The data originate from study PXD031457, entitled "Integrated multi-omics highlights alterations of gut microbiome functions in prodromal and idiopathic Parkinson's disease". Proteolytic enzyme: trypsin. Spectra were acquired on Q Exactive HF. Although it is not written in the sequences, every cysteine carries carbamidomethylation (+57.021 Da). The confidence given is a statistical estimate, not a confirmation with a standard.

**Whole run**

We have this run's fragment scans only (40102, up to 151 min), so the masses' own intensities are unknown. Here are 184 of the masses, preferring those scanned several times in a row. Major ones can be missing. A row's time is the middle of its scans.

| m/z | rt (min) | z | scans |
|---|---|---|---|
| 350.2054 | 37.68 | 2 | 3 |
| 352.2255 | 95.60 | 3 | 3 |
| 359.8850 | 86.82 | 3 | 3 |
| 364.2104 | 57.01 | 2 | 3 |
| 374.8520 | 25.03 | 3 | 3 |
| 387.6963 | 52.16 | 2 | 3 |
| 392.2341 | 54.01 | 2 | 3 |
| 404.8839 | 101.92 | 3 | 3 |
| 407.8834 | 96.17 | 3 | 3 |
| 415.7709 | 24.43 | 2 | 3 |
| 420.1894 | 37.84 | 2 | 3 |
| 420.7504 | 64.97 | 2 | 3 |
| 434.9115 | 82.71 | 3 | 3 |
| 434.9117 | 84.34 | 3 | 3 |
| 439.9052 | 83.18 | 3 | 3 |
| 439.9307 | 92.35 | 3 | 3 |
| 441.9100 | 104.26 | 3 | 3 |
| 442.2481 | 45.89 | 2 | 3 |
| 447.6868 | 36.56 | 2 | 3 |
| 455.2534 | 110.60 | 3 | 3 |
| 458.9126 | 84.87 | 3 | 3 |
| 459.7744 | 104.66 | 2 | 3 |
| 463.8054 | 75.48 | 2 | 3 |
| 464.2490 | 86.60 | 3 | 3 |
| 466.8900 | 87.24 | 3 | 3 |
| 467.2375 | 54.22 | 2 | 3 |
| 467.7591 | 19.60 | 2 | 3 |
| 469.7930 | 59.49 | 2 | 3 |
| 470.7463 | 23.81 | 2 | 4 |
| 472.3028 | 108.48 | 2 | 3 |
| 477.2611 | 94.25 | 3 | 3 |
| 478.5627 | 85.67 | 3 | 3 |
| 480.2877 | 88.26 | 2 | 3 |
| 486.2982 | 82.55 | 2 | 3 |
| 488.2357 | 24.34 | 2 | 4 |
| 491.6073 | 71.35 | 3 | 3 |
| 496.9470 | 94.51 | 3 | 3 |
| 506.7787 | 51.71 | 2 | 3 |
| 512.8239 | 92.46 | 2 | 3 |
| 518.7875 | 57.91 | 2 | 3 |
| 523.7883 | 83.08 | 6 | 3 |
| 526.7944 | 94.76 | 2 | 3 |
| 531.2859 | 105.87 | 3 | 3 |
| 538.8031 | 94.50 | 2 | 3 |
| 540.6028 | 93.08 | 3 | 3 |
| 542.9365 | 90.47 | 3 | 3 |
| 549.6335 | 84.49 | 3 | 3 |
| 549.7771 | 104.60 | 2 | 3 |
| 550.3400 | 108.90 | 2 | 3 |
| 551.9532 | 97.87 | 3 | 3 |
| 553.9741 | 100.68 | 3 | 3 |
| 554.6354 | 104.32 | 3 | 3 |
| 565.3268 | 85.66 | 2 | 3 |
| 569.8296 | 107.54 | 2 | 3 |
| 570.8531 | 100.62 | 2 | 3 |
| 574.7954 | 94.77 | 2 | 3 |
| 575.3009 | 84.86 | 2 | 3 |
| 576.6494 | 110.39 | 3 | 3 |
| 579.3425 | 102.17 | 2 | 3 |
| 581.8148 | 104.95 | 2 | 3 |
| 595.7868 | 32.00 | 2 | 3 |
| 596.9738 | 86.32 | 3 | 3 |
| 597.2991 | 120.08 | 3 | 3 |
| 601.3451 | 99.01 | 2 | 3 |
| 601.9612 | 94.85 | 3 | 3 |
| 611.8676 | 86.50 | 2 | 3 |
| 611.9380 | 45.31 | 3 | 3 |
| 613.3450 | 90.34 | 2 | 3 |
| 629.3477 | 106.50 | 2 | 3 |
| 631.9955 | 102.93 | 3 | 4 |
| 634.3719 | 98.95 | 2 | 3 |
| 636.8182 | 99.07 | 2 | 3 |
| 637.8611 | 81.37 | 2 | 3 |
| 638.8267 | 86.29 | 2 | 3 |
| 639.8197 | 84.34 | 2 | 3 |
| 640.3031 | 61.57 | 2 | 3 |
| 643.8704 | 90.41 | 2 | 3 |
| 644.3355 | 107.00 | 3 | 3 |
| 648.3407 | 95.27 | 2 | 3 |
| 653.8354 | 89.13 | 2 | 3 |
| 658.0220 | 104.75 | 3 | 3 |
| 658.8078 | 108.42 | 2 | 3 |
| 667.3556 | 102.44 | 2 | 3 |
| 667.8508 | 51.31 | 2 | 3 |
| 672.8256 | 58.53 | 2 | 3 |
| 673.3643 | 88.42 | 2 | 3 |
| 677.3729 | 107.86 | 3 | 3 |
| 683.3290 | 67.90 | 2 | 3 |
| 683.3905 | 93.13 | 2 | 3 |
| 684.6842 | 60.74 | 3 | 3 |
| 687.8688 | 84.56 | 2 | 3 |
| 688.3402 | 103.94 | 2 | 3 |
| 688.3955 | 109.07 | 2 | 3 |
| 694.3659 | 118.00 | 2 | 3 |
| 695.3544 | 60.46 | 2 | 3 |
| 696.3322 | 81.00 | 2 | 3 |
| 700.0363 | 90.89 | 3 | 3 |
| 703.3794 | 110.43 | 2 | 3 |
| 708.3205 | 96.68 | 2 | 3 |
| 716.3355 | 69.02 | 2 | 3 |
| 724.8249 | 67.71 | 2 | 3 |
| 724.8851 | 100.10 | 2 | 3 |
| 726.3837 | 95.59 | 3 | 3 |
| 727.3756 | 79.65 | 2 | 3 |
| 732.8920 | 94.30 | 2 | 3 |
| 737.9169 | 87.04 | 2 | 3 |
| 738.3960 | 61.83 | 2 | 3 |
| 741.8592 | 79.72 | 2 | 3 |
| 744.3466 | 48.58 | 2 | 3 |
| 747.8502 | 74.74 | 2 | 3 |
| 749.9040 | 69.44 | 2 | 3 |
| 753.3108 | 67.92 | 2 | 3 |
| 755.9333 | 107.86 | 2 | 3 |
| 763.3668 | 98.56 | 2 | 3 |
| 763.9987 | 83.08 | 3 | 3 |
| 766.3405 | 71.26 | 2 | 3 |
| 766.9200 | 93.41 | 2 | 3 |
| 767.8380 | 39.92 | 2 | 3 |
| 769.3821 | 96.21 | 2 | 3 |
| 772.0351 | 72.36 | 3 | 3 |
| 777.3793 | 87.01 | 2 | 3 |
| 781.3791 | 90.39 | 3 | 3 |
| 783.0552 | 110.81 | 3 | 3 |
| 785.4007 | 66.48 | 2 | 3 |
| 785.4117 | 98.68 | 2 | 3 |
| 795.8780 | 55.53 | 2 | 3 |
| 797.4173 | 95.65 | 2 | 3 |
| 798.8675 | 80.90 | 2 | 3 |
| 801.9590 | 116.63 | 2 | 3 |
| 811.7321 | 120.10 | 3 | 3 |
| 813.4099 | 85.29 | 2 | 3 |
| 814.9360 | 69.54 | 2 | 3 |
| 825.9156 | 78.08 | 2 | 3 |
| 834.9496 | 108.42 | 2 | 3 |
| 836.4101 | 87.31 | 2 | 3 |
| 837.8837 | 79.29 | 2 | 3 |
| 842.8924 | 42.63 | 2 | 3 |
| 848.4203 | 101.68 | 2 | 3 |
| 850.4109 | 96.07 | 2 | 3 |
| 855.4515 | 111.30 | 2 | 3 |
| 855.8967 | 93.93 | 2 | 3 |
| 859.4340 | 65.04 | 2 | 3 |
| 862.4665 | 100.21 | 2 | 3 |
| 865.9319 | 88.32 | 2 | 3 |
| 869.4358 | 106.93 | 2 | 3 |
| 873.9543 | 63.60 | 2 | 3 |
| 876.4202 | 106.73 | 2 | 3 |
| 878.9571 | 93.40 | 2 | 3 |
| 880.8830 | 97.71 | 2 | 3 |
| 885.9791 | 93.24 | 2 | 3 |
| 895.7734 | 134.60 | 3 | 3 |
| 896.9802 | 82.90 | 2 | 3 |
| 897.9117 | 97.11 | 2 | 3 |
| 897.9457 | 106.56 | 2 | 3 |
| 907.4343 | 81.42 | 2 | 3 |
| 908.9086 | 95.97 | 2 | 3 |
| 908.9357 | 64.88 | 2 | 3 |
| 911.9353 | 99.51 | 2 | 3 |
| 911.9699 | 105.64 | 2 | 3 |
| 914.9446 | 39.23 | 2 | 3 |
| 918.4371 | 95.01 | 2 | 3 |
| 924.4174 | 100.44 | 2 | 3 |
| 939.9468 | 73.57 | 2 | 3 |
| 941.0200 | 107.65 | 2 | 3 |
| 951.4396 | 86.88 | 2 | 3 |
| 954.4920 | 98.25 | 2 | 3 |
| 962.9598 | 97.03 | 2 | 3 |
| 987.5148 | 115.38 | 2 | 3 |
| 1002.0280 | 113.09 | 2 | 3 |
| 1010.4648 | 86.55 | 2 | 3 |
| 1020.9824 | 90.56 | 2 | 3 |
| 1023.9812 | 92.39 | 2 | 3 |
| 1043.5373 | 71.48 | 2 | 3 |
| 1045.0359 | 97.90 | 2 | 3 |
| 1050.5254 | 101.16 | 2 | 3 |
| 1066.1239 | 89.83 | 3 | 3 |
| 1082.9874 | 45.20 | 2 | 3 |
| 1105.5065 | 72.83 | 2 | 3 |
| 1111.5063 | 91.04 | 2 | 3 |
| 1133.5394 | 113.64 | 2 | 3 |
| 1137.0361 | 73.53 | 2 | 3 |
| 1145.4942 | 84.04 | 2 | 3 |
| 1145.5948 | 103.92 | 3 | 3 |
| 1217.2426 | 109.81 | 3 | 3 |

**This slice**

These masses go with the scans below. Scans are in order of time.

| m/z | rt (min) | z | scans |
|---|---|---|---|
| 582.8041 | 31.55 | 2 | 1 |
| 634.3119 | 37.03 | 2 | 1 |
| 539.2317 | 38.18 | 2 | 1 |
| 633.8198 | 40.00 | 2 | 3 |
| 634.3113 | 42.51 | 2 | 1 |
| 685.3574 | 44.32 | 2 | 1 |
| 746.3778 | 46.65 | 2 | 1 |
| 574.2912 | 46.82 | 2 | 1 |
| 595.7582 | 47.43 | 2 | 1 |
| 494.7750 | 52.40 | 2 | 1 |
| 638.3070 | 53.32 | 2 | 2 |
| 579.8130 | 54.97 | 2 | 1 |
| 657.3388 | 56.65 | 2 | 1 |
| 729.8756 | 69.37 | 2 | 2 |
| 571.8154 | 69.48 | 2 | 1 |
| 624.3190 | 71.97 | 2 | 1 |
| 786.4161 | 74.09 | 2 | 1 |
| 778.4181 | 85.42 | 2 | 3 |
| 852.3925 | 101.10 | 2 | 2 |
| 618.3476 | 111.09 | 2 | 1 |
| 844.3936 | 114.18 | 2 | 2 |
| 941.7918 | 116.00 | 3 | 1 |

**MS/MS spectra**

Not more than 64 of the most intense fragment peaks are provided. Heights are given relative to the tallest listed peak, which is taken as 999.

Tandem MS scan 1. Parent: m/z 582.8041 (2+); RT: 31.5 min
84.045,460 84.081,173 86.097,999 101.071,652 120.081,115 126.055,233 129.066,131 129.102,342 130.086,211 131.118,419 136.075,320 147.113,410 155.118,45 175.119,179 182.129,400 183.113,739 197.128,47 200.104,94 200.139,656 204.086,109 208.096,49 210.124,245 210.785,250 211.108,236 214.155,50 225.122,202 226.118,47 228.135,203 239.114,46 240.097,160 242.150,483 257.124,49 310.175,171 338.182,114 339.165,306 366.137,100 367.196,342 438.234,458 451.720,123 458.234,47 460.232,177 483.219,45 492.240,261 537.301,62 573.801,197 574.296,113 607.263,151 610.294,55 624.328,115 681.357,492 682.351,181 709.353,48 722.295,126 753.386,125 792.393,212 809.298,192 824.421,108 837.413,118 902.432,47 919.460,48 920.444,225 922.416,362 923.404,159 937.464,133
Putative peptide: QVQQGSVAGYK
Conf.: 99%
Peak labels:
84.045,460(imm. Q-NH3) 84.081,173(imm. K-NH3) 86.097,999(none) 101.071,652(a1) 120.081,115(none) 126.055,233(none) 129.066,131(int. AG) 129.102,342(y1-H2O) 130.086,211(y1-NH3) 131.118,419(none) 136.075,320(imm. Y) 147.113,410(y1) 155.118,45(none) 175.119,179(none) 182.129,400(none) 183.113,739(none) 197.128,47(none) 200.104,94(none) 200.139,656(a2) 204.086,109(none) 208.096,49(none) 210.124,245(b2-H2O) 210.785,250(none) 211.108,236(b2-NH3) 214.155,50(none) 225.122,202(none) 226.118,47(none) 228.135,203(b2) 239.114,46(none) 240.097,160(none) 242.150,483(none) 257.124,49(int. QQ) 310.175,171(y2) 338.182,114(b3-H2O) 339.165,306(b3-NH3) 366.137,100(none) 367.196,342(y3) 438.234,458(y4) 451.720,123(none) 458.234,47(none) 460.232,177(y9-H2O^2) 483.219,45(none) 492.240,261(none) 537.301,62(y5) 573.801,197(precursor-H2O^2) 574.296,113(precursor-NH3^2) 607.263,151(none) 610.294,55(b6-H2O) 624.328,115(y6) 681.357,492(y7) 682.351,181(none) 709.353,48(b7-H2O) 722.295,126(none) 753.386,125(none) 792.393,212(y8-NH3) 809.298,192(none) 824.421,108(none) 837.413,118(b9-H2O) 902.432,47(none) 919.460,48(y9-H2O) 920.444,225(y9-NH3) 922.416,362(none) 923.404,159(none) 937.464,133(y9)

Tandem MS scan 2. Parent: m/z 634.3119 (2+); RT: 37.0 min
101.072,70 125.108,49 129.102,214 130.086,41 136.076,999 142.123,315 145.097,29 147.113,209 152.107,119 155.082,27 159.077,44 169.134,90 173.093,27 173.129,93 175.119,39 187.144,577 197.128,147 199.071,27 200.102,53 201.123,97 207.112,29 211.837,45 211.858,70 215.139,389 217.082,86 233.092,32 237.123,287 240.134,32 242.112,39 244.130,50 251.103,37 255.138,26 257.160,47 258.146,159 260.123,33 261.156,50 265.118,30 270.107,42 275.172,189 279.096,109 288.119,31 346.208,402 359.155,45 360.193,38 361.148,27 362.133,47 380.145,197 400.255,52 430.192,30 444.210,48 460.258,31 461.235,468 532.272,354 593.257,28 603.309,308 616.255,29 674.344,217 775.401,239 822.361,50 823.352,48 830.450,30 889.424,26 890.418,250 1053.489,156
Putative peptide: LTYDTAAAN[Deamidated]AQK
Conf.: 99%
Peak labels:
101.072,70(imm. Q) 125.108,49(none) 129.102,214(y1-H2O) 130.086,41(y1-NH3) 136.076,999(imm. Y) 142.123,315(none) 145.097,29(int. TA-CO) 147.113,209(y1) 152.107,119(none) 155.082,27(int. TA-H2O) 159.077,44(none) 169.134,90(none) 173.093,27(int. TA) 173.129,93(none) 175.119,39(none) 187.144,577(a2) 197.128,147(b2-H2O) 199.071,27(int. DT-H2O) 200.102,53(int. AQ) 201.123,97(none) 207.112,29(none) 211.837,45(none) 211.858,70(none) 215.139,389(b2) 217.082,86(int. DT) 233.092,32(none) 237.123,287(int. TY-CO) 240.134,32(none) 242.112,39(none) 244.130,50(int. TAA) 251.103,37(int. YD-CO) 255.138,26(none) 257.160,47(y2-H2O) 258.146,159(y2-NH3) 260.123,33(none) 261.156,50(none) 265.118,30(int. TY) 270.107,42(int. DTA-H2O) 275.172,189(y2) 279.096,109(int. YD) 288.119,31(int. DTA) 346.208,402(y3) 359.155,45(int. DTAA) 360.193,38(b3-H2O) 361.148,27(none) 362.133,47(int. TYD-H2O) 380.145,197(int. TYD) 400.255,52(none) 430.192,30(none) 444.210,48(y4-NH3) 460.258,31(none) 461.235,468(y4) 532.272,354(y5) 593.257,28(none) 603.309,308(y6) 616.255,29(none) 674.344,217(y7) 775.401,239(y8) 822.361,50(none) 823.352,48(none) 830.450,30(none) 889.424,26(none) 890.418,250(y9) 1053.489,156(y10)

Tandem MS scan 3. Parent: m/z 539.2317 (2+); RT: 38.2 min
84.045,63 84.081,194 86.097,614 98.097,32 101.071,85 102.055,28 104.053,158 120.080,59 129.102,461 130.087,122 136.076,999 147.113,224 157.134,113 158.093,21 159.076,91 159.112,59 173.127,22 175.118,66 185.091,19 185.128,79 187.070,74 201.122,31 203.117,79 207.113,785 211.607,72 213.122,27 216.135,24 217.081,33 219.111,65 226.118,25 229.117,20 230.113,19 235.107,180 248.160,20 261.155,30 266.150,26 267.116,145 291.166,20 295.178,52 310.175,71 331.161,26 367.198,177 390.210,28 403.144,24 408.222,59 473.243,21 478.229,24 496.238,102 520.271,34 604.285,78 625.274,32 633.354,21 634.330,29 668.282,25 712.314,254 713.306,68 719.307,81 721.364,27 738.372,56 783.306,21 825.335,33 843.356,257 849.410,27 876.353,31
Putative peptide: AYMSEEGYK
Conf.: 99%
Peak labels:
84.045,63(imm. E-H2O) 84.081,194(imm. K-NH3) 86.097,614(none) 98.097,32(none) 101.071,85(none) 102.055,28(imm. E) 104.053,158(imm. M) 120.080,59(none) 129.102,461(y1-H2O) 130.087,122(y1-NH3) 136.076,999(imm. Y) 147.113,224(y1) 157.134,113(none) 158.093,21(none) 159.076,91(int. EG-CO) 159.112,59(none) 173.127,22(none) 175.118,66(none) 185.091,19(none) 185.128,79(none) 187.070,74(int. EG) 201.122,31(none) 203.117,79(none) 207.113,785(a2) 211.607,72(none) 213.122,27(none) 216.135,24(none) 217.081,33(int. SE) 219.111,65(none) 226.118,25(none) 229.117,20(none) 230.113,19(none) 235.107,180(b2) 248.160,20(none) 261.155,30(none) 266.150,26(none) 267.116,145(none) 291.166,20(none) 295.178,52(none) 310.175,71(y2) 331.161,26(none) 367.198,177(y3) 390.210,28(none) 403.144,24(int. SEEG) 408.222,59(none) 473.243,21(none) 478.229,24(y4-H2O) 496.238,102(y4) 520.271,34(none) 604.285,78(none) 625.274,32(none) 633.354,21(none) 634.330,29(none) 668.282,25(none) 712.314,254(y6) 713.306,68(none) 719.307,81(none) 721.364,27(none) 738.372,56(none) 783.306,21(none) 825.335,33(none) 843.356,257(y7) 849.410,27(none) 876.353,31(none)

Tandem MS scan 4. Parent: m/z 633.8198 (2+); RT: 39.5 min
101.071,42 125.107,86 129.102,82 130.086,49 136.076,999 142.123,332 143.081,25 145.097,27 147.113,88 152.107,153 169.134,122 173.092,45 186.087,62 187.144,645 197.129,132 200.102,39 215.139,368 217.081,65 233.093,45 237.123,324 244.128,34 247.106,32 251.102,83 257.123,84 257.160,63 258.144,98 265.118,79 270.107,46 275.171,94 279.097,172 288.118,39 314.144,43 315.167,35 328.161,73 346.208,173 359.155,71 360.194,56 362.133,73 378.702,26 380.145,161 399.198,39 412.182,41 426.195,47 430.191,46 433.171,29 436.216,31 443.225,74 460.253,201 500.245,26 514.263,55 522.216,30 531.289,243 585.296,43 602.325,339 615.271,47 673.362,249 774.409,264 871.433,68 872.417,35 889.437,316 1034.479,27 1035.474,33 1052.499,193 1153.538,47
Compared with scan 2, this peptide measures about 0.98 Da lighter. Recurring here: that scan's b2, y1, y2 and y3. Shifted by that mass: scan 2's y4 to 460.25, y5 to 531.29, y6 to 602.33, y7 to 673.36, y8 to 774.41.
Putative peptide: LTYDTAAANAQK
Conf.: 99%
Peak labels:
101.071,42(imm. Q) 125.107,86(none) 129.102,82(y1-H2O) 130.086,49(y1-NH3) 136.076,999(imm. Y) 142.123,332(none) 143.081,25(int. AA) 145.097,27(int. TA-CO) 147.113,88(y1) 152.107,153(none) 169.134,122(none) 173.092,45(int. TA) 186.087,62(int. AN) 187.144,645(a2) 197.129,132(b2-H2O) 200.102,39(int. AQ) 215.139,368(b2) 217.081,65(int. DT) 233.093,45(none) 237.123,324(int. TY-CO) 244.128,34(int. TAA) 247.106,32(int. TY-H2O) 251.102,83(int. YD-CO) 257.123,84(int. AAN) 257.160,63(y2-H2O) 258.144,98(y2-NH3) 265.118,79(int. TY) 270.107,46(int. DTA-H2O) 275.171,94(y2) 279.097,172(int. YD) 288.118,39(int. DTA) 314.144,43(int. NAQ) 315.167,35(int. TAAA) 328.161,73(int. AAAN) 346.208,173(y3) 359.155,71(int. DTAA) 360.194,56(b3-H2O) 362.133,73(int. TYD-H2O) 378.702,26(y8-H2O^2) 380.145,161(int. TYD) 399.198,39(none) 412.182,41(none) 426.195,47(none) 430.191,46(none) 433.171,29(none) 436.216,31(y9-H2O^2) 443.225,74(y4-NH3) 460.253,201(y4) 500.245,26(none) 514.263,55(y5-NH3) 522.216,30(none) 531.289,243(y5) 585.296,43(y6-NH3) 602.325,339(y6) 615.271,47(none) 673.362,249(y7) 774.409,264(y8) 871.433,68(y9-H2O) 872.417,35(y9-NH3) 889.437,316(y9) 1034.479,27(none) 1035.474,33(y10-NH3) 1052.499,193(y10) 1153.538,47(y11)

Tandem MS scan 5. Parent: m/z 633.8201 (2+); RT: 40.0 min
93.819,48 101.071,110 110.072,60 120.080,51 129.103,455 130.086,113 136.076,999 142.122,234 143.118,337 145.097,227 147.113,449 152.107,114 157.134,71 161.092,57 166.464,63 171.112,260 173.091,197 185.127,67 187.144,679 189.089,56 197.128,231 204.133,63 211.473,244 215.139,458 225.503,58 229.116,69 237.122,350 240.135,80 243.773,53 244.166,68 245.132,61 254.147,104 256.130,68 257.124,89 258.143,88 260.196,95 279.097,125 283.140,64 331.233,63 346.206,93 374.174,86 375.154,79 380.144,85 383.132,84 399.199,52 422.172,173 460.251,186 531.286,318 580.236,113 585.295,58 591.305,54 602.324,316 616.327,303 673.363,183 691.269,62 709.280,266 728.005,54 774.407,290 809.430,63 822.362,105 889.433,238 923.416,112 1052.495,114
The same precursor as scan 4. Recurring here: that scan's y3, y4, y5, y6, y7, y8, y9 and y10.
Putative peptide: LTYDTAAANAQK
Conf.: 99%
Peak labels:
93.819,48(none) 101.071,110(imm. Q) 110.072,60(none) 120.080,51(none) 129.103,455(y1-H2O) 130.086,113(y1-NH3) 136.076,999(imm. Y) 142.122,234(none) 143.118,337(none) 145.097,227(int. TA-CO) 147.113,449(y1) 152.107,114(none) 157.134,71(none) 161.092,57(none) 166.464,63(none) 171.112,260(none) 173.091,197(int. TA) 185.127,67(none) 187.144,679(a2) 189.089,56(none) 197.128,231(b2-H2O) 204.133,63(none) 211.473,244(none) 215.139,458(b2) 225.503,58(none) 229.116,69(none) 237.122,350(none) 240.135,80(none) 243.773,53(none) 244.166,68(none) 245.132,61(none) 254.147,104(none) 256.130,68(none) 257.124,89(int. AAN) 258.143,88(y2-NH3) 260.196,95(none) 279.097,125(int. YD) 283.140,64(none) 331.233,63(none) 346.206,93(y3) 374.174,86(none) 375.154,79(none) 380.144,85(int. TYD) 383.132,84(none) 399.199,52(none) 422.172,173(none) 460.251,186(y4) 531.286,318(y5) 580.236,113(none) 585.295,58(y6-NH3) 591.305,54(none) 602.324,316(y6) 616.327,303(none) 673.363,183(y7) 691.269,62(none) 709.280,266(none) 728.005,54(none) 774.407,290(y8) 809.430,63(none) 822.362,105(none) 889.433,238(y9) 923.416,112(none) 1052.495,114(y10)

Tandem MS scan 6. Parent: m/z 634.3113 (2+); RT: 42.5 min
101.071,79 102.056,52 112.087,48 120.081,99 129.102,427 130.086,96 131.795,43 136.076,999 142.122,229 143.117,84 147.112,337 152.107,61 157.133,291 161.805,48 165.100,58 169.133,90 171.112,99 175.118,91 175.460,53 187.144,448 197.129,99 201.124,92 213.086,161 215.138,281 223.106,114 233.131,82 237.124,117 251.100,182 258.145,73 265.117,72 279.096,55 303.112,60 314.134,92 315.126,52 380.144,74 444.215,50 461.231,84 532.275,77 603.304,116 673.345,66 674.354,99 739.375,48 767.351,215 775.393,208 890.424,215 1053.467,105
Same precursor as scan 2, but 5 min later. Shared peaks include scan 2's y1, y4, y5, y6, y7, y8, y9 and y10.
Putative peptide: LTYDTAAAN[Deamidated]AQK
Conf.: 50%
Close rivals: LTYDTAAANAQ[Deamidated]K, probability 45%
Positional isomers that this scan does not fully resolve.
Peak labels for the first candidate:
101.071,79(imm. Q) 102.056,52(none) 112.087,48(none) 120.081,99(none) 129.102,427(y1-H2O) 130.086,96(y1-NH3) 131.795,43(none) 136.076,999(imm. Y) 142.122,229(none) 143.117,84(none) 147.112,337(y1) 152.107,61(none) 157.133,291(none) 161.805,48(none) 165.100,58(none) 169.133,90(none) 171.112,99(none) 175.118,91(none) 175.460,53(none) 187.144,448(a2) 197.129,99(b2-H2O) 201.124,92(none) 213.086,161(none) 215.138,281(b2) 223.106,114(none) 233.131,82(none) 237.124,117(int. TY-CO) 251.100,182(int. YD-CO) 258.145,73(y2-NH3) 265.117,72(int. TY) 279.096,55(int. YD) 303.112,60(none) 314.134,92(none) 315.126,52(int. N[Deamidated]AQ) 380.144,74(int. TYD) 444.215,50(y4-NH3) 461.231,84(y4) 532.275,77(y5) 603.304,116(y6) 673.345,66(none) 674.354,99(y7) 739.375,48(none) 767.351,215(none) 775.393,208(y8) 890.424,215(y9) 1053.467,105(y10)

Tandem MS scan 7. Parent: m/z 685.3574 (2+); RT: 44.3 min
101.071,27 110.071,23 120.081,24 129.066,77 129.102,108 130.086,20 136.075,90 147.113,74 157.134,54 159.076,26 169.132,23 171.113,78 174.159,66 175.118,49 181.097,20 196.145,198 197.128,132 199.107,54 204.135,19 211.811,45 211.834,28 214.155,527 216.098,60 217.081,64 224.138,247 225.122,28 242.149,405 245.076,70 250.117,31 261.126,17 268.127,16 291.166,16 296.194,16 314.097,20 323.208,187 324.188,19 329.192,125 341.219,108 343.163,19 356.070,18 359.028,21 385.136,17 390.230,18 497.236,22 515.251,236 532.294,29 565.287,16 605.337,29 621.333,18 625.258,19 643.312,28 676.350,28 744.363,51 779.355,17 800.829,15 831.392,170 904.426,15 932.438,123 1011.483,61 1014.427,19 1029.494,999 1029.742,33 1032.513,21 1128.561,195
Putative peptide: QIVPTSTQGEGPR
Conf.: 99%
Peak labels:
101.071,27(a1) 110.071,23(none) 120.081,24(none) 129.066,77(none) 129.102,108(none) 130.086,20(none) 136.075,90(none) 147.113,74(none) 157.134,54(none) 159.076,26(none) 169.132,23(int. VP-CO) 171.113,78(int. PT-CO) 174.159,66(none) 175.118,49(y1) 181.097,20(int. PT-H2O) 196.145,198(none) 197.128,132(int. VP) 199.107,54(int. PT) 204.135,19(none) 211.811,45(none) 211.834,28(none) 214.155,527(a2) 216.098,60(none) 217.081,64(none) 224.138,247(b2-H2O) 225.122,28(b2-NH3) 242.149,405(b2) 245.076,70(none) 250.117,31(none) 261.126,17(none) 268.127,16(none) 291.166,16(none) 296.194,16(none) 314.097,20(none) 323.208,187(b3-H2O) 324.188,19(b3-NH3) 329.192,125(y3) 341.219,108(b3) 343.163,19(none) 356.070,18(none) 359.028,21(none) 385.136,17(none) 390.230,18(none) 497.236,22(none) 515.251,236(y5) 532.294,29(none) 565.287,16(none) 605.337,29(none) 621.333,18(y12^2) 625.258,19(none) 643.312,28(y6) 676.350,28(precursor-H2O^2) 744.363,51(y7) 779.355,17(none) 800.829,15(none) 831.392,170(y8) 904.426,15(none) 932.438,123(y9) 1011.483,61(y10-H2O) 1014.427,19(none) 1029.494,999(y10) 1029.742,33(none) 1032.513,21(none) 1128.561,195(y11)

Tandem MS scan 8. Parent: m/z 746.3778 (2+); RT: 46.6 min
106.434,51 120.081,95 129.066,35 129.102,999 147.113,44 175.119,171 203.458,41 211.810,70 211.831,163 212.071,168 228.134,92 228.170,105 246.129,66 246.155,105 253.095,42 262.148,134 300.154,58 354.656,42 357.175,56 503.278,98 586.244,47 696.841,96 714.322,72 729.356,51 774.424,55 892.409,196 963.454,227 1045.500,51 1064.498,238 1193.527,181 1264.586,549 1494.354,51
Putative peptide: VKAETASVMAEEAR
Conf.: 99%
Peak labels:
106.434,51(none) 120.081,95(none) 129.066,35(none) 129.102,999(none) 147.113,44(none) 175.119,171(y1) 203.458,41(none) 211.810,70(none) 211.831,163(none) 212.071,168(none) 228.134,92(none) 228.170,105(b2) 246.129,66(none) 246.155,105(y2) 253.095,42(none) 262.148,134(none) 300.154,58(none) 354.656,42(none) 357.175,56(none) 503.278,98(none) 586.244,47(none) 696.841,96(y13^2) 714.322,72(none) 729.356,51(none) 774.424,55(none) 892.409,196(y8) 963.454,227(y9) 1045.500,51(none) 1064.498,238(y10) 1193.527,181(none) 1264.586,549(y12) 1494.354,51(none)

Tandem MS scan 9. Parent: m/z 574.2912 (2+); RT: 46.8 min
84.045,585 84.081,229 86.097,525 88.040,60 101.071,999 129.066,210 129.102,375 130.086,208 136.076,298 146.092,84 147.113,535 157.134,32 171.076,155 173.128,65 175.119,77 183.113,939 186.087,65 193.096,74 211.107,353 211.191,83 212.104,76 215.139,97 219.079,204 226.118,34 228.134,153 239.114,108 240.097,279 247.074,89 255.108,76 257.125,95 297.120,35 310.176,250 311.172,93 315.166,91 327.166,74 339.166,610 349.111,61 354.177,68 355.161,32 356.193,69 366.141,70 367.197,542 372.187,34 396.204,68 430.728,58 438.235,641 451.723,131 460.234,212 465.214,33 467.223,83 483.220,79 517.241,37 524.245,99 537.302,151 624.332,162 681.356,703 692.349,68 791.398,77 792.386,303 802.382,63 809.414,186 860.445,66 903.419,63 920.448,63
Relative to scan 1, the neutral mass is about 17.03 Da lighter. Shared peaks include that scan's y1, y2, y3, y4, y5, y6 and y7. Shifted by that mass: that scan's b2 to 211.11.
Putative peptide: [Gln->pyro-Glu]-QVQQGSVAGYK
Conf.: 99%
Peak labels:
84.045,585(a1) 84.081,229(imm. K-NH3) 86.097,525(none) 88.040,60(none) 101.071,999(imm. Q) 129.066,210(int. AG) 129.102,375(y1-H2O) 130.086,208(y1-NH3) 136.076,298(imm. Y) 146.092,84(none) 147.113,535(y1) 157.134,32(none) 171.076,155(none) 173.128,65(none) 175.119,77(none) 183.113,939(a2) 186.087,65(int. QG) 193.096,74(b2-H2O) 211.107,353(b2) 211.191,83(none) 212.104,76(none) 215.139,97(none) 219.079,204(none) 226.118,34(none) 228.134,153(int. VQ) 239.114,108(none) 240.097,279(none) 247.074,89(none) 255.108,76(none) 257.125,95(int. QQ) 297.120,35(none) 310.176,250(y2) 311.172,93(a3) 315.166,91(int. GSVA) 327.166,74(none) 339.166,610(b3) 349.111,61(none) 354.177,68(none) 355.161,32(none) 356.193,69(int. VQQ) 366.141,70(none) 367.197,542(y3) 372.187,34(int. QGSV) 396.204,68(y8-H2O^2) 430.728,58(none) 438.235,641(y4) 451.723,131(none) 460.234,212(y9-H2O^2) 465.214,33(none) 467.223,83(b4) 483.220,79(none) 517.241,37(none) 524.245,99(b5) 537.302,151(y5) 624.332,162(y6) 681.356,703(y7) 692.349,68(none) 791.398,77(y8-H2O) 792.386,303(y8-NH3) 802.382,63(none) 809.414,186(y8) 860.445,66(none) 903.419,63(none) 920.448,63(y9-NH3)

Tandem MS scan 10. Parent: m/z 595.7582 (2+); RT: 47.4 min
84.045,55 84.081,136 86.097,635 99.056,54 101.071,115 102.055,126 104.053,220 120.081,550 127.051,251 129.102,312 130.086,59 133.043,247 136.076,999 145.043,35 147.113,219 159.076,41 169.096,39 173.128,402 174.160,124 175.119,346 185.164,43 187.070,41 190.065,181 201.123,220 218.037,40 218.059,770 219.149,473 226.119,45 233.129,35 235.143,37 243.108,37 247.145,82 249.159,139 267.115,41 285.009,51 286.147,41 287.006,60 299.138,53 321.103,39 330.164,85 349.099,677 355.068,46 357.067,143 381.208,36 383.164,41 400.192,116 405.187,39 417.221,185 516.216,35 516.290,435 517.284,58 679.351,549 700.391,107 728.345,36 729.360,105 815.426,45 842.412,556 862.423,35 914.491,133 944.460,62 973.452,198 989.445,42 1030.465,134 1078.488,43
Putative peptide: CGMYYVNQR
Conf.: 99%
Peak labels:
84.045,55(imm. Q-NH3) 84.081,136(none) 86.097,635(none) 99.056,54(none) 101.071,115(imm. Q) 102.055,126(none) 104.053,220(imm. M) 120.081,550(none) 127.051,251(none) 129.102,312(none) 130.086,59(none) 133.043,247(a1) 136.076,999(imm. Y) 145.043,35(none) 147.113,219(none) 159.076,41(none) 169.096,39(none) 173.128,402(none) 174.160,124(none) 175.119,346(y1) 185.164,43(none) 187.070,41(none) 190.065,181(a2) 201.123,220(none) 218.037,40(none) 218.059,770(b2) 219.149,473(none) 226.119,45(none) 233.129,35(none) 235.143,37(none) 243.108,37(int. NQ) 247.145,82(none) 249.159,139(none) 267.115,41(none) 285.009,51(none) 286.147,41(y2-NH3) 287.006,60(none) 299.138,53(none) 321.103,39(a3) 330.164,85(none) 349.099,677(b3) 355.068,46(none) 357.067,143(none) 381.208,36(none) 383.164,41(none) 400.192,116(y3-NH3) 405.187,39(none) 417.221,185(y3) 516.216,35(none) 516.290,435(y4) 517.284,58(none) 679.351,549(y5) 700.391,107(none) 728.345,36(none) 729.360,105(none) 815.426,45(none) 842.412,556(y6) 862.423,35(none) 914.491,133(none) 944.460,62(none) 973.452,198(y7) 989.445,42(none) 1030.465,134(y8) 1078.488,43(none)

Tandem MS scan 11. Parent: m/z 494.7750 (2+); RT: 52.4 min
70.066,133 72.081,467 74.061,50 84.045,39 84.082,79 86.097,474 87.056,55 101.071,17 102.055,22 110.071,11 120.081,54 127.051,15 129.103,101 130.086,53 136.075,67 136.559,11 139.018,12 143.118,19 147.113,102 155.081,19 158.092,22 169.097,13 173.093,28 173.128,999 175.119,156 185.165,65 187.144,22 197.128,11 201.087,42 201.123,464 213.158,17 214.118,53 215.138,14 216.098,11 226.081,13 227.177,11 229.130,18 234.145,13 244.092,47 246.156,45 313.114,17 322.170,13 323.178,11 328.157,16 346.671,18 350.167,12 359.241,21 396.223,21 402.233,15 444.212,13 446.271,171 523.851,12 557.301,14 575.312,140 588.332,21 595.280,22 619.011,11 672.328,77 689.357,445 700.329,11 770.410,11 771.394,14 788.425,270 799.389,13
Putative peptide: SLVNESLAR
Conf.: 99%
Peak labels:
70.066,133(none) 72.081,467(imm. V) 74.061,50(none) 84.045,39(imm. E-H2O) 84.082,79(none) 86.097,474(imm. L/I) 87.056,55(imm. N) 101.071,17(none) 102.055,22(imm. E) 110.071,11(none) 120.081,54(none) 127.051,15(none) 129.103,101(none) 130.086,53(none) 136.075,67(none) 136.559,11(none) 139.018,12(none) 143.118,19(none) 147.113,102(none) 155.081,19(none) 158.092,22(y1-NH3) 169.097,13(none) 173.093,28(none) 173.128,999(a2) 175.119,156(y1) 185.165,65(int. LV-CO) 187.144,22(none) 197.128,11(none) 201.087,42(none) 201.123,464(b2) 213.158,17(int. LV) 214.118,53(int. VN) 215.138,14(none) 216.098,11(int. NE-CO) 226.081,13(int. NE-H2O) 227.177,11(none) 229.130,18(y2-NH3) 234.145,13(none) 244.092,47(int. NE) 246.156,45(y2) 313.114,17(none) 322.170,13(none) 323.178,11(none) 328.157,16(none) 346.671,18(none) 350.167,12(none) 359.241,21(y3) 396.223,21(b4-H2O) 402.233,15(none) 444.212,13(int. NESL) 446.271,171(y4) 523.851,12(none) 557.301,14(y5-H2O) 575.312,140(y5) 588.332,21(none) 595.280,22(none) 619.011,11(none) 672.328,77(y6-NH3) 689.357,445(y6) 700.329,11(none) 770.410,11(y7-H2O) 771.394,14(y7-NH3) 788.425,270(y7) 799.389,13(none)

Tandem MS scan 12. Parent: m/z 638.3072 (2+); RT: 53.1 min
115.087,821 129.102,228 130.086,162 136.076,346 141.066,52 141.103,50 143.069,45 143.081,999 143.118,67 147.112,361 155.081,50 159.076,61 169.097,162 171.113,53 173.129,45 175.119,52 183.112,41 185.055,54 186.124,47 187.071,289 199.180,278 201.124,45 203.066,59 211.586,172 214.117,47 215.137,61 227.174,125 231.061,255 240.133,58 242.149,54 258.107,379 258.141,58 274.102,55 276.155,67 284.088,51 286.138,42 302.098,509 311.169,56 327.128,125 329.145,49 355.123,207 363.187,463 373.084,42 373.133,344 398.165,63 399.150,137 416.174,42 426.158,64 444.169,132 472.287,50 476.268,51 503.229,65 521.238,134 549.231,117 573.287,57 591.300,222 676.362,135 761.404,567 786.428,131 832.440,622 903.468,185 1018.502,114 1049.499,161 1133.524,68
Putative peptide: AADDAAGLS[Formyl]ISEK
Conf.: 90%
Peak labels:
115.087,821(a2) 129.102,228(y1-H2O) 130.086,162(y1-NH3) 136.076,346(none) 141.066,52(none) 141.103,50(none) 143.069,45(none) 143.081,999(b2) 143.118,67(int. GL-CO) 147.112,361(y1) 155.081,50(none) 159.076,61(int. AD-CO) 169.097,162(none) 171.113,53(int. GL) 173.129,45(int. IS-CO) 175.119,52(none) 183.112,41(int. IS-H2O) 185.055,54(none) 186.124,47(none) 187.071,289(int. AD) 199.180,278(none) 201.124,45(int. IS) 203.066,59(int. DD-CO) 211.586,172(none) 214.117,47(none) 215.137,61(none) 227.174,125(none) 231.061,255(int. DD) 240.133,58(none) 242.149,54(int. AGL) 258.107,379(b3) 258.141,58(y2-H2O) 274.102,55(none) 276.155,67(y2) 284.088,51(none) 286.138,42(int. GLS[Formyl]) 302.098,509(int. ADD) 311.169,56(none) 327.128,125(none) 329.145,49(none) 355.123,207(b4-H2O) 363.187,463(y3) 373.084,42(none) 373.133,344(b4) 398.165,63(none) 399.150,137(none) 416.174,42(a5) 426.158,64(b5-H2O) 444.169,132(b5) 472.287,50(none) 476.268,51(y4) 503.229,65(none) 521.238,134(none) 549.231,117(none) 573.287,57(y5-H2O) 591.300,222(y5) 676.362,135(none) 761.404,567(y7) 786.428,131(none) 832.440,622(y8) 903.468,185(y9) 1018.502,114(y10) 1049.499,161(none) 1133.524,68(y11)

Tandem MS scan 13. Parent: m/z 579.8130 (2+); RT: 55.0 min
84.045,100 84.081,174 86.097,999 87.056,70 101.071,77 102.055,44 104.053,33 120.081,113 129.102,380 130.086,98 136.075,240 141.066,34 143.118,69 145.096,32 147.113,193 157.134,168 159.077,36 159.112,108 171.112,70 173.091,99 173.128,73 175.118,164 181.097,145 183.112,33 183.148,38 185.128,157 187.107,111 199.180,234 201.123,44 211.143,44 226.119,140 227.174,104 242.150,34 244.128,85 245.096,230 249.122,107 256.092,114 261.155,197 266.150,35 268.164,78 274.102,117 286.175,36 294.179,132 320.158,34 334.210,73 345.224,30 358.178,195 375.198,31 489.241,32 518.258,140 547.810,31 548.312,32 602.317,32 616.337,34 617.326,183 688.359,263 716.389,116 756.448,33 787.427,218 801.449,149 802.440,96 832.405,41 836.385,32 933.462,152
Putative peptide: M[Oxidation]PLIAVGAENK
Conf.: 99%
Peak labels:
84.045,100(imm. E-H2O) 84.081,174(imm. K-NH3) 86.097,999(imm. L/I) 87.056,70(imm. N) 101.071,77(none) 102.055,44(imm. E) 104.053,33(imm. M) 120.081,113(none) 129.102,380(y1-H2O) 130.086,98(y1-NH3) 136.075,240(none) 141.066,34(none) 143.118,69(none) 145.096,32(none) 147.113,193(y1) 157.134,168(none) 159.077,36(none) 159.112,108(none) 171.112,70(none) 173.091,99(none) 173.128,73(none) 175.118,164(none) 181.097,145(b2-CH4SO) 183.112,33(none) 183.148,38(none) 185.128,157(none) 187.107,111(none) 199.180,234(none) 201.123,44(none) 211.143,44(none) 226.119,140(none) 227.174,104(none) 242.150,34(none) 244.128,85(y2-NH3) 245.096,230(b2) 249.122,107(none) 256.092,114(none) 261.155,197(y2) 266.150,35(none) 268.164,78(none) 274.102,117(none) 286.175,36(none) 294.179,132(b3-CH4SO) 320.158,34(none) 334.210,73(none) 345.224,30(none) 358.178,195(b3) 375.198,31(none) 489.241,32(none) 518.258,140(y5) 547.810,31(precursor-CH4SO^2) 548.312,32(precursor-CH4SO^2 iso1) 602.317,32(none) 616.337,34(none) 617.326,183(y6) 688.359,263(y7) 716.389,116(none) 756.448,33(none) 787.427,218(none) 801.449,149(y8) 802.440,96(none) 832.405,41(none) 836.385,32(none) 933.462,152(none)

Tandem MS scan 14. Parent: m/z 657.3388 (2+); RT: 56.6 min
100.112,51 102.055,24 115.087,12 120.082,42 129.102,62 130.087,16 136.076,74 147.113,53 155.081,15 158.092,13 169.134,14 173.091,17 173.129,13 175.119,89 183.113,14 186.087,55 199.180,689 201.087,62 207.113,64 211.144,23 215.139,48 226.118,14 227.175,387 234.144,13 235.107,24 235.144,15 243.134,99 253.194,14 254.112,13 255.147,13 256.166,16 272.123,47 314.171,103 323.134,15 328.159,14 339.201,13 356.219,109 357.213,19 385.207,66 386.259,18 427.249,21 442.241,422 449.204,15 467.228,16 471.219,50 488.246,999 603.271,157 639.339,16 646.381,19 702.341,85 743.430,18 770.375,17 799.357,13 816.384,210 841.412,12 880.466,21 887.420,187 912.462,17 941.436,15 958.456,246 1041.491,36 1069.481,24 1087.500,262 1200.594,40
Putative peptide: ILEAANVDPS[Formyl]TR
Conf.: 50%
Close rivals: ILEAANVDPST[Formyl]R, probability 40%
Positional isomers that this scan does not fully resolve.
Peak labels for the first candidate:
100.112,51(none) 102.055,24(imm. E) 115.087,12(none) 120.082,42(none) 129.102,62(none) 130.087,16(none) 136.076,74(none) 147.113,53(none) 155.081,15(none) 158.092,13(y1-NH3) 169.134,14(none) 173.091,17(int. EA-CO) 173.129,13(none) 175.119,89(y1) 183.113,14(none) 186.087,55(int. AN) 199.180,689(a2) 201.087,62(int. EA) 207.113,64(none) 211.144,23(none) 215.139,48(int. LE-CO) 226.118,14(none) 227.175,387(b2) 234.144,13(none) 235.107,24(none) 235.144,15(none) 243.134,99(int. LE) 253.194,14(none) 254.112,13(int. EAA-H2O) 255.147,13(none) 256.166,16(none) 272.123,47(int. EAA) 314.171,103(int. LEA) 323.134,15(none) 328.159,14(none) 339.201,13(none) 356.219,109(b3) 357.213,19(none) 385.207,66(int. LEAA) 386.259,18(none) 427.249,21(none) 442.241,422(none) 449.204,15(none) 467.228,16(none) 471.219,50(y4-NH3) 488.246,999(y4) 603.271,157(y5) 639.339,16(none) 646.381,19(none) 702.341,85(y6) 743.430,18(none) 770.375,17(none) 799.357,13(y7-NH3) 816.384,210(y7) 841.412,12(none) 880.466,21(none) 887.420,187(y8) 912.462,17(none) 941.436,15(y9-NH3) 958.456,246(y9) 1041.491,36(none) 1069.481,24(y10-H2O) 1087.500,262(y10) 1200.594,40(y11)

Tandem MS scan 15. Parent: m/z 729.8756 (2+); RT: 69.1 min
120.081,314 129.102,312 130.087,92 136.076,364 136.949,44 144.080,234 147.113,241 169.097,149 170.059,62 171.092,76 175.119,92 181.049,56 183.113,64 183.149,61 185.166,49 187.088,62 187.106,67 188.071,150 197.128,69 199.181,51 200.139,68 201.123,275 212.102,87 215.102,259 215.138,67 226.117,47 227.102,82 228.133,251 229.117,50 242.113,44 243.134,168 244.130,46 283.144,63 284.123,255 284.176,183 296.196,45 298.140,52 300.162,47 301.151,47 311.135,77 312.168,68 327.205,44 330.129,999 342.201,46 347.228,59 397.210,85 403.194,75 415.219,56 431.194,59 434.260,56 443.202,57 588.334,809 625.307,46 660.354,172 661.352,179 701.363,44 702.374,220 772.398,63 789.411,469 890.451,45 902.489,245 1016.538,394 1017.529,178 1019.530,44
Putative peptide: VDDINLSNPGSSIK
Conf.: 99%
Peak labels:
120.081,314(none) 129.102,312(y1-H2O) 130.087,92(y1-NH3) 136.076,364(none) 136.949,44(none) 144.080,234(none) 147.113,241(y1) 169.097,149(none) 170.059,62(none) 171.092,76(none) 175.119,92(none) 181.049,56(none) 183.113,64(int. LS-H2O) 183.149,61(none) 185.166,49(none) 187.088,62(none) 187.106,67(a2) 188.071,150(none) 197.128,69(none) 199.181,51(none) 200.139,68(int. IN-CO) 201.123,275(int. LS) 212.102,87(int. NP) 215.102,259(b2) 215.138,67(none) 226.117,47(none) 227.102,82(none) 228.133,251(int. IN) 229.117,50(int. DI) 242.113,44(int. PGS) 243.134,168(none) 244.130,46(none) 283.144,63(none) 284.123,255(none) 284.176,183(none) 296.196,45(none) 298.140,52(none) 300.162,47(none) 301.151,47(none) 311.135,77(none) 312.168,68(none) 327.205,44(none) 330.129,999(b3) 342.201,46(none) 347.228,59(y3) 397.210,85(none) 403.194,75(none) 415.219,56(none) 431.194,59(none) 434.260,56(y4) 443.202,57(none) 588.334,809(y6) 625.307,46(none) 660.354,172(none) 661.352,179(none) 701.363,44(none) 702.374,220(y7) 772.398,63(none) 789.411,469(y8) 890.451,45(none) 902.489,245(y9) 1016.538,394(y10) 1017.529,178(none) 1019.530,44(none)

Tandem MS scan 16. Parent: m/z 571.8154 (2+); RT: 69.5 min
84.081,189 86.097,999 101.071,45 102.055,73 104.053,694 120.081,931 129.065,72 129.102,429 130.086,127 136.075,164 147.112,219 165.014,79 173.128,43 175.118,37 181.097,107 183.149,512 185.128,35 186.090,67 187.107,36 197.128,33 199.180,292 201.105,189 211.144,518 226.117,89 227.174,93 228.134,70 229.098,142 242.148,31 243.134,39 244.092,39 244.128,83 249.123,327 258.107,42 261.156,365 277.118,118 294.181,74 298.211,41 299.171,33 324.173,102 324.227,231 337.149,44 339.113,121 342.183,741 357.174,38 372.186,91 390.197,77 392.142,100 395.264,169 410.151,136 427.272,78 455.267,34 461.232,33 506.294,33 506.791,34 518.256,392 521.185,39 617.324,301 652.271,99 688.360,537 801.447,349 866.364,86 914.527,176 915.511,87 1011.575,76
Compared with scan 13, this peptide measures about 16.00 Da lighter. The peaks in common include that scan's y1, y2, y5, y6, y7 and y8. Moved by the same mass: that scan's b2 to 229.10, b3 to 342.18.
Putative peptide: MPLIAVGAENK
Conf.: 99%
Peak labels:
84.081,189(imm. K-NH3) 86.097,999(imm. L/I) 101.071,45(int. GA-CO) 102.055,73(imm. E) 104.053,694(imm. M) 120.081,931(none) 129.065,72(int. GA) 129.102,429(y1-H2O) 130.086,127(y1-NH3) 136.075,164(none) 147.112,219(y1) 165.014,79(none) 173.128,43(none) 175.118,37(none) 181.097,107(none) 183.149,512(int. PL-CO) 185.128,35(int. IA) 186.090,67(none) 187.107,36(none) 197.128,33(none) 199.180,292(int. LI-CO) 201.105,189(a2) 211.144,518(int. PL) 226.117,89(none) 227.174,93(int. LI) 228.134,70(int. AVG) 229.098,142(b2) 242.148,31(none) 243.134,39(none) 244.092,39(int. EN) 244.128,83(y2-NH3) 249.123,327(none) 258.107,42(int. GAE) 261.156,365(y2) 277.118,118(none) 294.181,74(none) 298.211,41(int. LIA) 299.171,33(int. AVGA) 324.173,102(b3-H2O) 324.227,231(int. PLI) 337.149,44(none) 339.113,121(none) 342.183,741(b3) 357.174,38(int. VGAE) 372.186,91(y3-H2O) 390.197,77(y3) 392.142,100(none) 395.264,169(int. PLIA) 410.151,136(none) 427.272,78(a4) 455.267,34(b4) 461.232,33(y4) 506.294,33(y10^2) 506.791,34(y10^2 iso1) 518.256,392(y5) 521.185,39(none) 617.324,301(y6) 652.271,99(none) 688.360,537(y7) 801.447,349(y8) 866.364,86(none) 914.527,176(y9) 915.511,87(none) 1011.575,76(y10)

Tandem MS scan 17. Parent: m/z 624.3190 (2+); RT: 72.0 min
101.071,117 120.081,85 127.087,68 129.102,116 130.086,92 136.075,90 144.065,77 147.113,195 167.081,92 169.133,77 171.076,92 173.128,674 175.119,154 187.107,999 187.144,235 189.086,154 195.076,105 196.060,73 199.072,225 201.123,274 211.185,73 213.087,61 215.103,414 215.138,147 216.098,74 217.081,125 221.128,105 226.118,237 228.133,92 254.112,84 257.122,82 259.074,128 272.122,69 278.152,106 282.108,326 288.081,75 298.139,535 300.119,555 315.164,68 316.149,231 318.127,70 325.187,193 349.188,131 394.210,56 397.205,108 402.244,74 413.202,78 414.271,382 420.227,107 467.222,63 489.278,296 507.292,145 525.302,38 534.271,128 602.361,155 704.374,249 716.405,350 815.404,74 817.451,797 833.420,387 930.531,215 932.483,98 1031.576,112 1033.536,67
Putative peptide: DVTVEGINAAMK
Conf.: 99%
Peak labels:
101.071,117(none) 120.081,85(none) 127.087,68(none) 129.102,116(y1-H2O) 130.086,92(y1-NH3) 136.075,90(none) 144.065,77(none) 147.113,195(y1) 167.081,92(none) 169.133,77(none) 171.076,92(none) 173.128,674(none) 175.119,154(none) 187.107,999(a2) 187.144,235(none) 189.086,154(none) 195.076,105(none) 196.060,73(none) 199.072,225(none) 201.123,274(none) 211.185,73(none) 213.087,61(none) 215.103,414(b2) 215.138,147(none) 216.098,74(none) 217.081,125(none) 221.128,105(none) 226.118,237(none) 228.133,92(none) 254.112,84(none) 257.122,82(int. NAA) 259.074,128(none) 272.122,69(none) 278.152,106(y2) 282.108,326(none) 288.081,75(none) 298.139,535(b3-H2O) 300.119,555(none) 315.164,68(none) 316.149,231(b3) 318.127,70(none) 325.187,193(none) 349.188,131(y3) 394.210,56(none) 397.205,108(b4-H2O) 402.244,74(none) 413.202,78(none) 414.271,382(none) 420.227,107(y4) 467.222,63(none) 489.278,296(none) 507.292,145(none) 525.302,38(none) 534.271,128(y5) 602.361,155(none) 704.374,249(y7) 716.405,350(none) 815.404,74(y8-H2O) 817.451,797(none) 833.420,387(y8) 930.531,215(none) 932.483,98(y9) 1031.576,112(none) 1033.536,67(y10)

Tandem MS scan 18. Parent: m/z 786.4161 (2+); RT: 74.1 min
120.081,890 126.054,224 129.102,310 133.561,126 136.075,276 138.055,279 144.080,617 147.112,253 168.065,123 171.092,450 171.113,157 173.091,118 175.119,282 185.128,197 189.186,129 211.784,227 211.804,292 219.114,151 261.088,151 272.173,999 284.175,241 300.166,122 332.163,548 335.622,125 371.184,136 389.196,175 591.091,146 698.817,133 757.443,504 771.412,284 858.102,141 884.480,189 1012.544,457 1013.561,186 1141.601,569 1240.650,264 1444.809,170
Putative peptide: ALM[Oxidation]VEQLNNTAVPR
Conf.: 99%
Peak labels:
120.081,890(none) 126.054,224(none) 129.102,310(none) 133.561,126(none) 136.075,276(none) 138.055,279(none) 144.080,617(none) 147.112,253(none) 168.065,123(none) 171.092,450(none) 171.113,157(none) 173.091,118(none) 175.119,282(y1) 185.128,197(b2) 189.186,129(none) 211.784,227(none) 211.804,292(none) 219.114,151(none) 261.088,151(none) 272.173,999(y2) 284.175,241(none) 300.166,122(none) 332.163,548(b3) 335.622,125(none) 371.184,136(none) 389.196,175(none) 591.091,146(none) 698.817,133(none) 757.443,504(none) 771.412,284(y7) 858.102,141(none) 884.480,189(y8) 1012.544,457(y9) 1013.561,186(none) 1141.601,569(y10) 1240.650,264(y11) 1444.809,170(none)

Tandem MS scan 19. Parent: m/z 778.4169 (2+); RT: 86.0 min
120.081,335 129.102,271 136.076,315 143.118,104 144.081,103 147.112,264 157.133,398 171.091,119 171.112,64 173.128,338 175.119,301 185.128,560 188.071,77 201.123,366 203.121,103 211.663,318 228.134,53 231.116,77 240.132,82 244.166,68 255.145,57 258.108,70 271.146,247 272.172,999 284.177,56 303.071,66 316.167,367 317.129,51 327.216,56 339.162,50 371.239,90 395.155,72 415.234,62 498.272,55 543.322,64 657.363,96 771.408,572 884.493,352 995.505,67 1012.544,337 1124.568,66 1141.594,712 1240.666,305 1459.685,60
Compared with scan 18, this peptide measures about 16.00 Da lighter. The peaks in common include scan 18's b2, y1, y2, y7, y8, y9, y10 and y11. Moved by the same mass: that scan's b3 to 316.17.
Putative peptide: ALMVEQLNNTAVPR
Conf.: 99%
Peak labels:
120.081,335(none) 129.102,271(none) 136.076,315(none) 143.118,104(int. AV-CO) 144.081,103(none) 147.112,264(none) 157.133,398(a2) 171.091,119(none) 171.112,64(int. AV) 173.128,338(none) 175.119,301(y1) 185.128,560(b2) 188.071,77(none) 201.123,366(none) 203.121,103(int. MV-CO) 211.663,318(none) 228.134,53(int. LN) 231.116,77(int. MV) 240.132,82(none) 244.166,68(none) 255.145,57(y2-NH3) 258.108,70(int. EQ) 271.146,247(none) 272.172,999(y2) 284.177,56(none) 303.071,66(none) 316.167,367(b3) 317.129,51(none) 327.216,56(none) 339.162,50(none) 371.239,90(y3) 395.155,72(none) 415.234,62(b4) 498.272,55(none) 543.322,64(y5) 657.363,96(y6) 771.408,572(y7) 884.493,352(y8) 995.505,67(b9-H2O) 1012.544,337(y9) 1124.568,66(y10-NH3) 1141.594,712(y10) 1240.666,305(y11) 1459.685,60(none)

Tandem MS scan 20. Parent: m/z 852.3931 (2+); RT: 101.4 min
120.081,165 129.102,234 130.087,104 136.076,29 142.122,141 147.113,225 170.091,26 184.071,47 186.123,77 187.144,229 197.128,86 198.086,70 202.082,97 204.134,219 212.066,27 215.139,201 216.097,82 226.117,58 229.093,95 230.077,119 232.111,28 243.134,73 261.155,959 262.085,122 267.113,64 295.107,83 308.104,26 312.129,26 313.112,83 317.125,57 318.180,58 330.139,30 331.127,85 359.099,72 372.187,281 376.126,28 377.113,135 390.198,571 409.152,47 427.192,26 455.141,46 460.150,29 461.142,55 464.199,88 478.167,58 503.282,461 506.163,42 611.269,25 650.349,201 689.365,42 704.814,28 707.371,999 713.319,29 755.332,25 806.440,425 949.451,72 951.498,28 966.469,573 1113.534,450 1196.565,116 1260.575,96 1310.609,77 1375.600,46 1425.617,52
Putative peptide: ITNN[Deamidated]M[Oxidation]FCVGFLEGGK
Conf.: 95%
Peak labels:
120.081,165(imm. F) 129.102,234(y1-H2O) 130.087,104(y1-NH3) 136.076,29(none) 142.122,141(none) 147.113,225(y1) 170.091,26(none) 184.071,47(none) 186.123,77(y2-H2O) 187.144,229(a2) 197.128,86(b2-H2O) 198.086,70(int. TN-H2O) 202.082,97(int. NN[Deamidated]-CO) 204.134,219(y2) 212.066,27(none) 215.139,201(b2) 216.097,82(int. TN) 226.117,58(none) 229.093,95(none) 230.077,119(int. NN[Deamidated]) 232.111,28(none) 243.134,73(int. LE) 261.155,959(y3) 262.085,122(none) 267.113,64(none) 295.107,83(none) 308.104,26(int. FC) 312.129,26(none) 313.112,83(int. TNN[Deamidated]-H2O) 317.125,57(int. CVG) 318.180,58(int. GFL) 330.139,30(none) 331.127,85(int. TNN[Deamidated]) 359.099,72(none) 372.187,281(y4-H2O) 376.126,28(none) 377.113,135(int. NN[Deamidated]M[Oxidation]) 390.198,571(y4) 409.152,47(none) 427.192,26(none) 455.141,46(int. M[Oxidation]FC) 460.150,29(none) 461.142,55(none) 464.199,88(none) 478.167,58(none) 503.282,461(y5) 506.163,42(none) 611.269,25(none) 650.349,201(y6) 689.365,42(y7-H2O) 704.814,28(none) 707.371,999(y7) 713.319,29(none) 755.332,25(none) 806.440,425(y8) 949.451,72(y9-NH3) 951.498,28(none) 966.469,573(y9) 1113.534,450(y10) 1196.565,116(none) 1260.575,96(y11) 1310.609,77(none) 1375.600,46(y12) 1425.617,52(b12-H2O)

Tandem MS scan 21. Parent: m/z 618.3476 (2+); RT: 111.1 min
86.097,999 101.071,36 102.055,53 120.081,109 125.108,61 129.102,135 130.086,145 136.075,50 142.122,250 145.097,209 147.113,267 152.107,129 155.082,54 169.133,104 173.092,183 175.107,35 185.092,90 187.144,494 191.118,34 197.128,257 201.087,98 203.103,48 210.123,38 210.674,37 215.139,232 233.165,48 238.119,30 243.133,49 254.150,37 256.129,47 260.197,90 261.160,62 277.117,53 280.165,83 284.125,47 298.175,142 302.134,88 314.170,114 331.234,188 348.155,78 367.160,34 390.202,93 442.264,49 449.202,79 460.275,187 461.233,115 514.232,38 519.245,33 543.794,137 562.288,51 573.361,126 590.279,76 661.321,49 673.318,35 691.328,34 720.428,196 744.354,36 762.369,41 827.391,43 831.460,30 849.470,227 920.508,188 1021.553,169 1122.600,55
Putative peptide: no confident match

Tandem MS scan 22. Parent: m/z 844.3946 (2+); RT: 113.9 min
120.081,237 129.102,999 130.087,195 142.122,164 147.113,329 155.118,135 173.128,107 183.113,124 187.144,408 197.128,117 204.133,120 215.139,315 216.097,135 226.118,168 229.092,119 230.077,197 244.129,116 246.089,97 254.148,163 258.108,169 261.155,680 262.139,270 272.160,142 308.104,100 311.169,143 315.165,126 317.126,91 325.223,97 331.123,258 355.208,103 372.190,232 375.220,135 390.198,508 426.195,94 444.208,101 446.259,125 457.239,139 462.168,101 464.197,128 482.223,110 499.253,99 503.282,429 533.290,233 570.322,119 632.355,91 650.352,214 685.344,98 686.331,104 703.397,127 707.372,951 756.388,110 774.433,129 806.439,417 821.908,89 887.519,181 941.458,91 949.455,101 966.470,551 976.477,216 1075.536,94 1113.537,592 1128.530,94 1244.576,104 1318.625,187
Compared with scan 20, this peptide measures about 16.00 Da lighter. The peaks in common include scan 20's y3, y4, y5, y6, y7, y8, y9 and y10. Shifted by that mass: scan 20's y11 to 1244.58.
Putative peptide: ITNN[Deamidated]MFCVGFLEGGK
Conf.: 85%
Close rivals: ITN[Deamidated]NMFCVGFLEGGK, probability 15%
Positional isomers that this scan does not fully resolve.
Peak labels for the first candidate:
120.081,237(imm. F) 129.102,999(y1-H2O) 130.087,195(y1-NH3) 142.122,164(none) 147.113,329(y1) 155.118,135(none) 173.128,107(none) 183.113,124(none) 187.144,408(a2) 197.128,117(b2-H2O) 204.133,120(y2) 215.139,315(b2) 216.097,135(int. TN) 226.118,168(none) 229.092,119(none) 230.077,197(int. NN[Deamidated]) 244.129,116(y3-NH3) 246.089,97(none) 254.148,163(none) 258.108,169(none) 261.155,680(y3) 262.139,270(none) 272.160,142(none) 308.104,100(int. FC) 311.169,143(b3-H2O) 315.165,126(none) 317.126,91(int. CVG) 325.223,97(none) 331.123,258(int. TNN[Deamidated]) 355.208,103(none) 372.190,232(y4-H2O) 375.220,135(none) 390.198,508(y4) 426.195,94(b4-H2O) 444.208,101(b4) 446.259,125(none) 457.239,139(none) 462.168,101(int. TNN[Deamidated]M) 464.197,128(int. FCVG) 482.223,110(none) 499.253,99(none) 503.282,429(y5) 533.290,233(none) 570.322,119(none) 632.355,91(none) 650.352,214(y6) 685.344,98(none) 686.331,104(none) 703.397,127(none) 707.372,951(y7) 756.388,110(none) 774.433,129(none) 806.439,417(y8) 821.908,89(none) 887.519,181(none) 941.458,91(none) 949.455,101(none) 966.470,551(y9) 976.477,216(none) 1075.536,94(none) 1113.537,592(y10) 1128.530,94(none) 1244.576,104(y11) 1318.625,187(none)

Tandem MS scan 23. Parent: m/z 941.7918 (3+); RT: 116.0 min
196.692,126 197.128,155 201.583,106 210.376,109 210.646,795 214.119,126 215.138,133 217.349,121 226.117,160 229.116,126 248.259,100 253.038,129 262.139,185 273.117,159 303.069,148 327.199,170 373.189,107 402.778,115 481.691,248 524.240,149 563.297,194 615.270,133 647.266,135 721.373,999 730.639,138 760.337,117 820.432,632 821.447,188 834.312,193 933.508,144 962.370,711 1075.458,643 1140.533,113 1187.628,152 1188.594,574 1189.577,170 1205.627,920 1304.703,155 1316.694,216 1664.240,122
Putative peptide: SNNHM[Oxidation]YAQIIDDTVGNTLVSASTLDK
Conf.: 90%
Peak labels:
196.692,126(none) 197.128,155(int. TL-H2O) 201.583,106(none) 210.376,109(none) 210.646,795(none) 214.119,126(none) 215.138,133(int. TL) 217.349,121(none) 226.117,160(none) 229.116,126(int. ID) 248.259,100(none) 253.038,129(none) 262.139,185(y2) 273.117,159(int. GNT) 303.069,148(none) 327.199,170(none) 373.189,107(none) 402.778,115(none) 481.691,248(b8^2) 524.240,149(none) 563.297,194(y5) 615.270,133(none) 647.266,135(none) 721.373,999(y7) 730.639,138(none) 760.337,117(b13^2) 820.432,632(y8) 821.447,188(none) 834.312,193(b7) 933.508,144(y9) 962.370,711(b8) 1075.458,643(b9) 1140.533,113(none) 1187.628,152(y12-H2O) 1188.594,574(y12-NH3) 1189.577,170(none) 1205.627,920(y12) 1304.703,155(y13) 1316.694,216(none) 1664.240,122(none)

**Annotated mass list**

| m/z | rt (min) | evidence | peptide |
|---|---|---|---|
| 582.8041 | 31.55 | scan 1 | QVQQGSVAGYK |
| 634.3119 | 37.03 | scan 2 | LTYDTAAAN[Deamidated]AQK |
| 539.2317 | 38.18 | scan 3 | AYMSEEGYK |
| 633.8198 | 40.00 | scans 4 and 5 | LTYDTAAANAQK |
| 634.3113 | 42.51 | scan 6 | LTYDTAAAN[Deamidated]AQK (site uncertain) |
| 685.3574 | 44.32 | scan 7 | QIVPTSTQGEGPR |
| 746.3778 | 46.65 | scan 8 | VKAETASVMAEEAR |
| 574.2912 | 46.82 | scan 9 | [Gln->pyro-Glu]-QVQQGSVAGYK |
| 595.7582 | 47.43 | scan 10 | CGMYYVNQR |
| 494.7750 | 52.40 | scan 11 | SLVNESLAR |
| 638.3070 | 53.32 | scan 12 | AADDAAGLS[Formyl]ISEK |
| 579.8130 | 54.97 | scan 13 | M[Oxidation]PLIAVGAENK |
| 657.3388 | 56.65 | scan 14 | ILEAANVDPS[Formyl]TR (site uncertain) |
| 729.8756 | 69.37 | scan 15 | VDDINLSNPGSSIK |
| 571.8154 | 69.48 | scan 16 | MPLIAVGAENK |
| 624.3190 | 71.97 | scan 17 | DVTVEGINAAMK |
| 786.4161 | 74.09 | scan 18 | ALM[Oxidation]VEQLNNTAVPR |
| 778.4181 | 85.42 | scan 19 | ALMVEQLNNTAVPR |
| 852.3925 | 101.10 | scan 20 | ITNN[Deamidated]M[Oxidation]FCVGFLEGGK |
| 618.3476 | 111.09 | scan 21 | unknown |
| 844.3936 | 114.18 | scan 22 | ITNN[Deamidated]MFCVGFLEGGK (site uncertain) |
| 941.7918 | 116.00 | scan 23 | SNNHM[Oxidation]YAQIIDDTVGNTLVSASTLDK |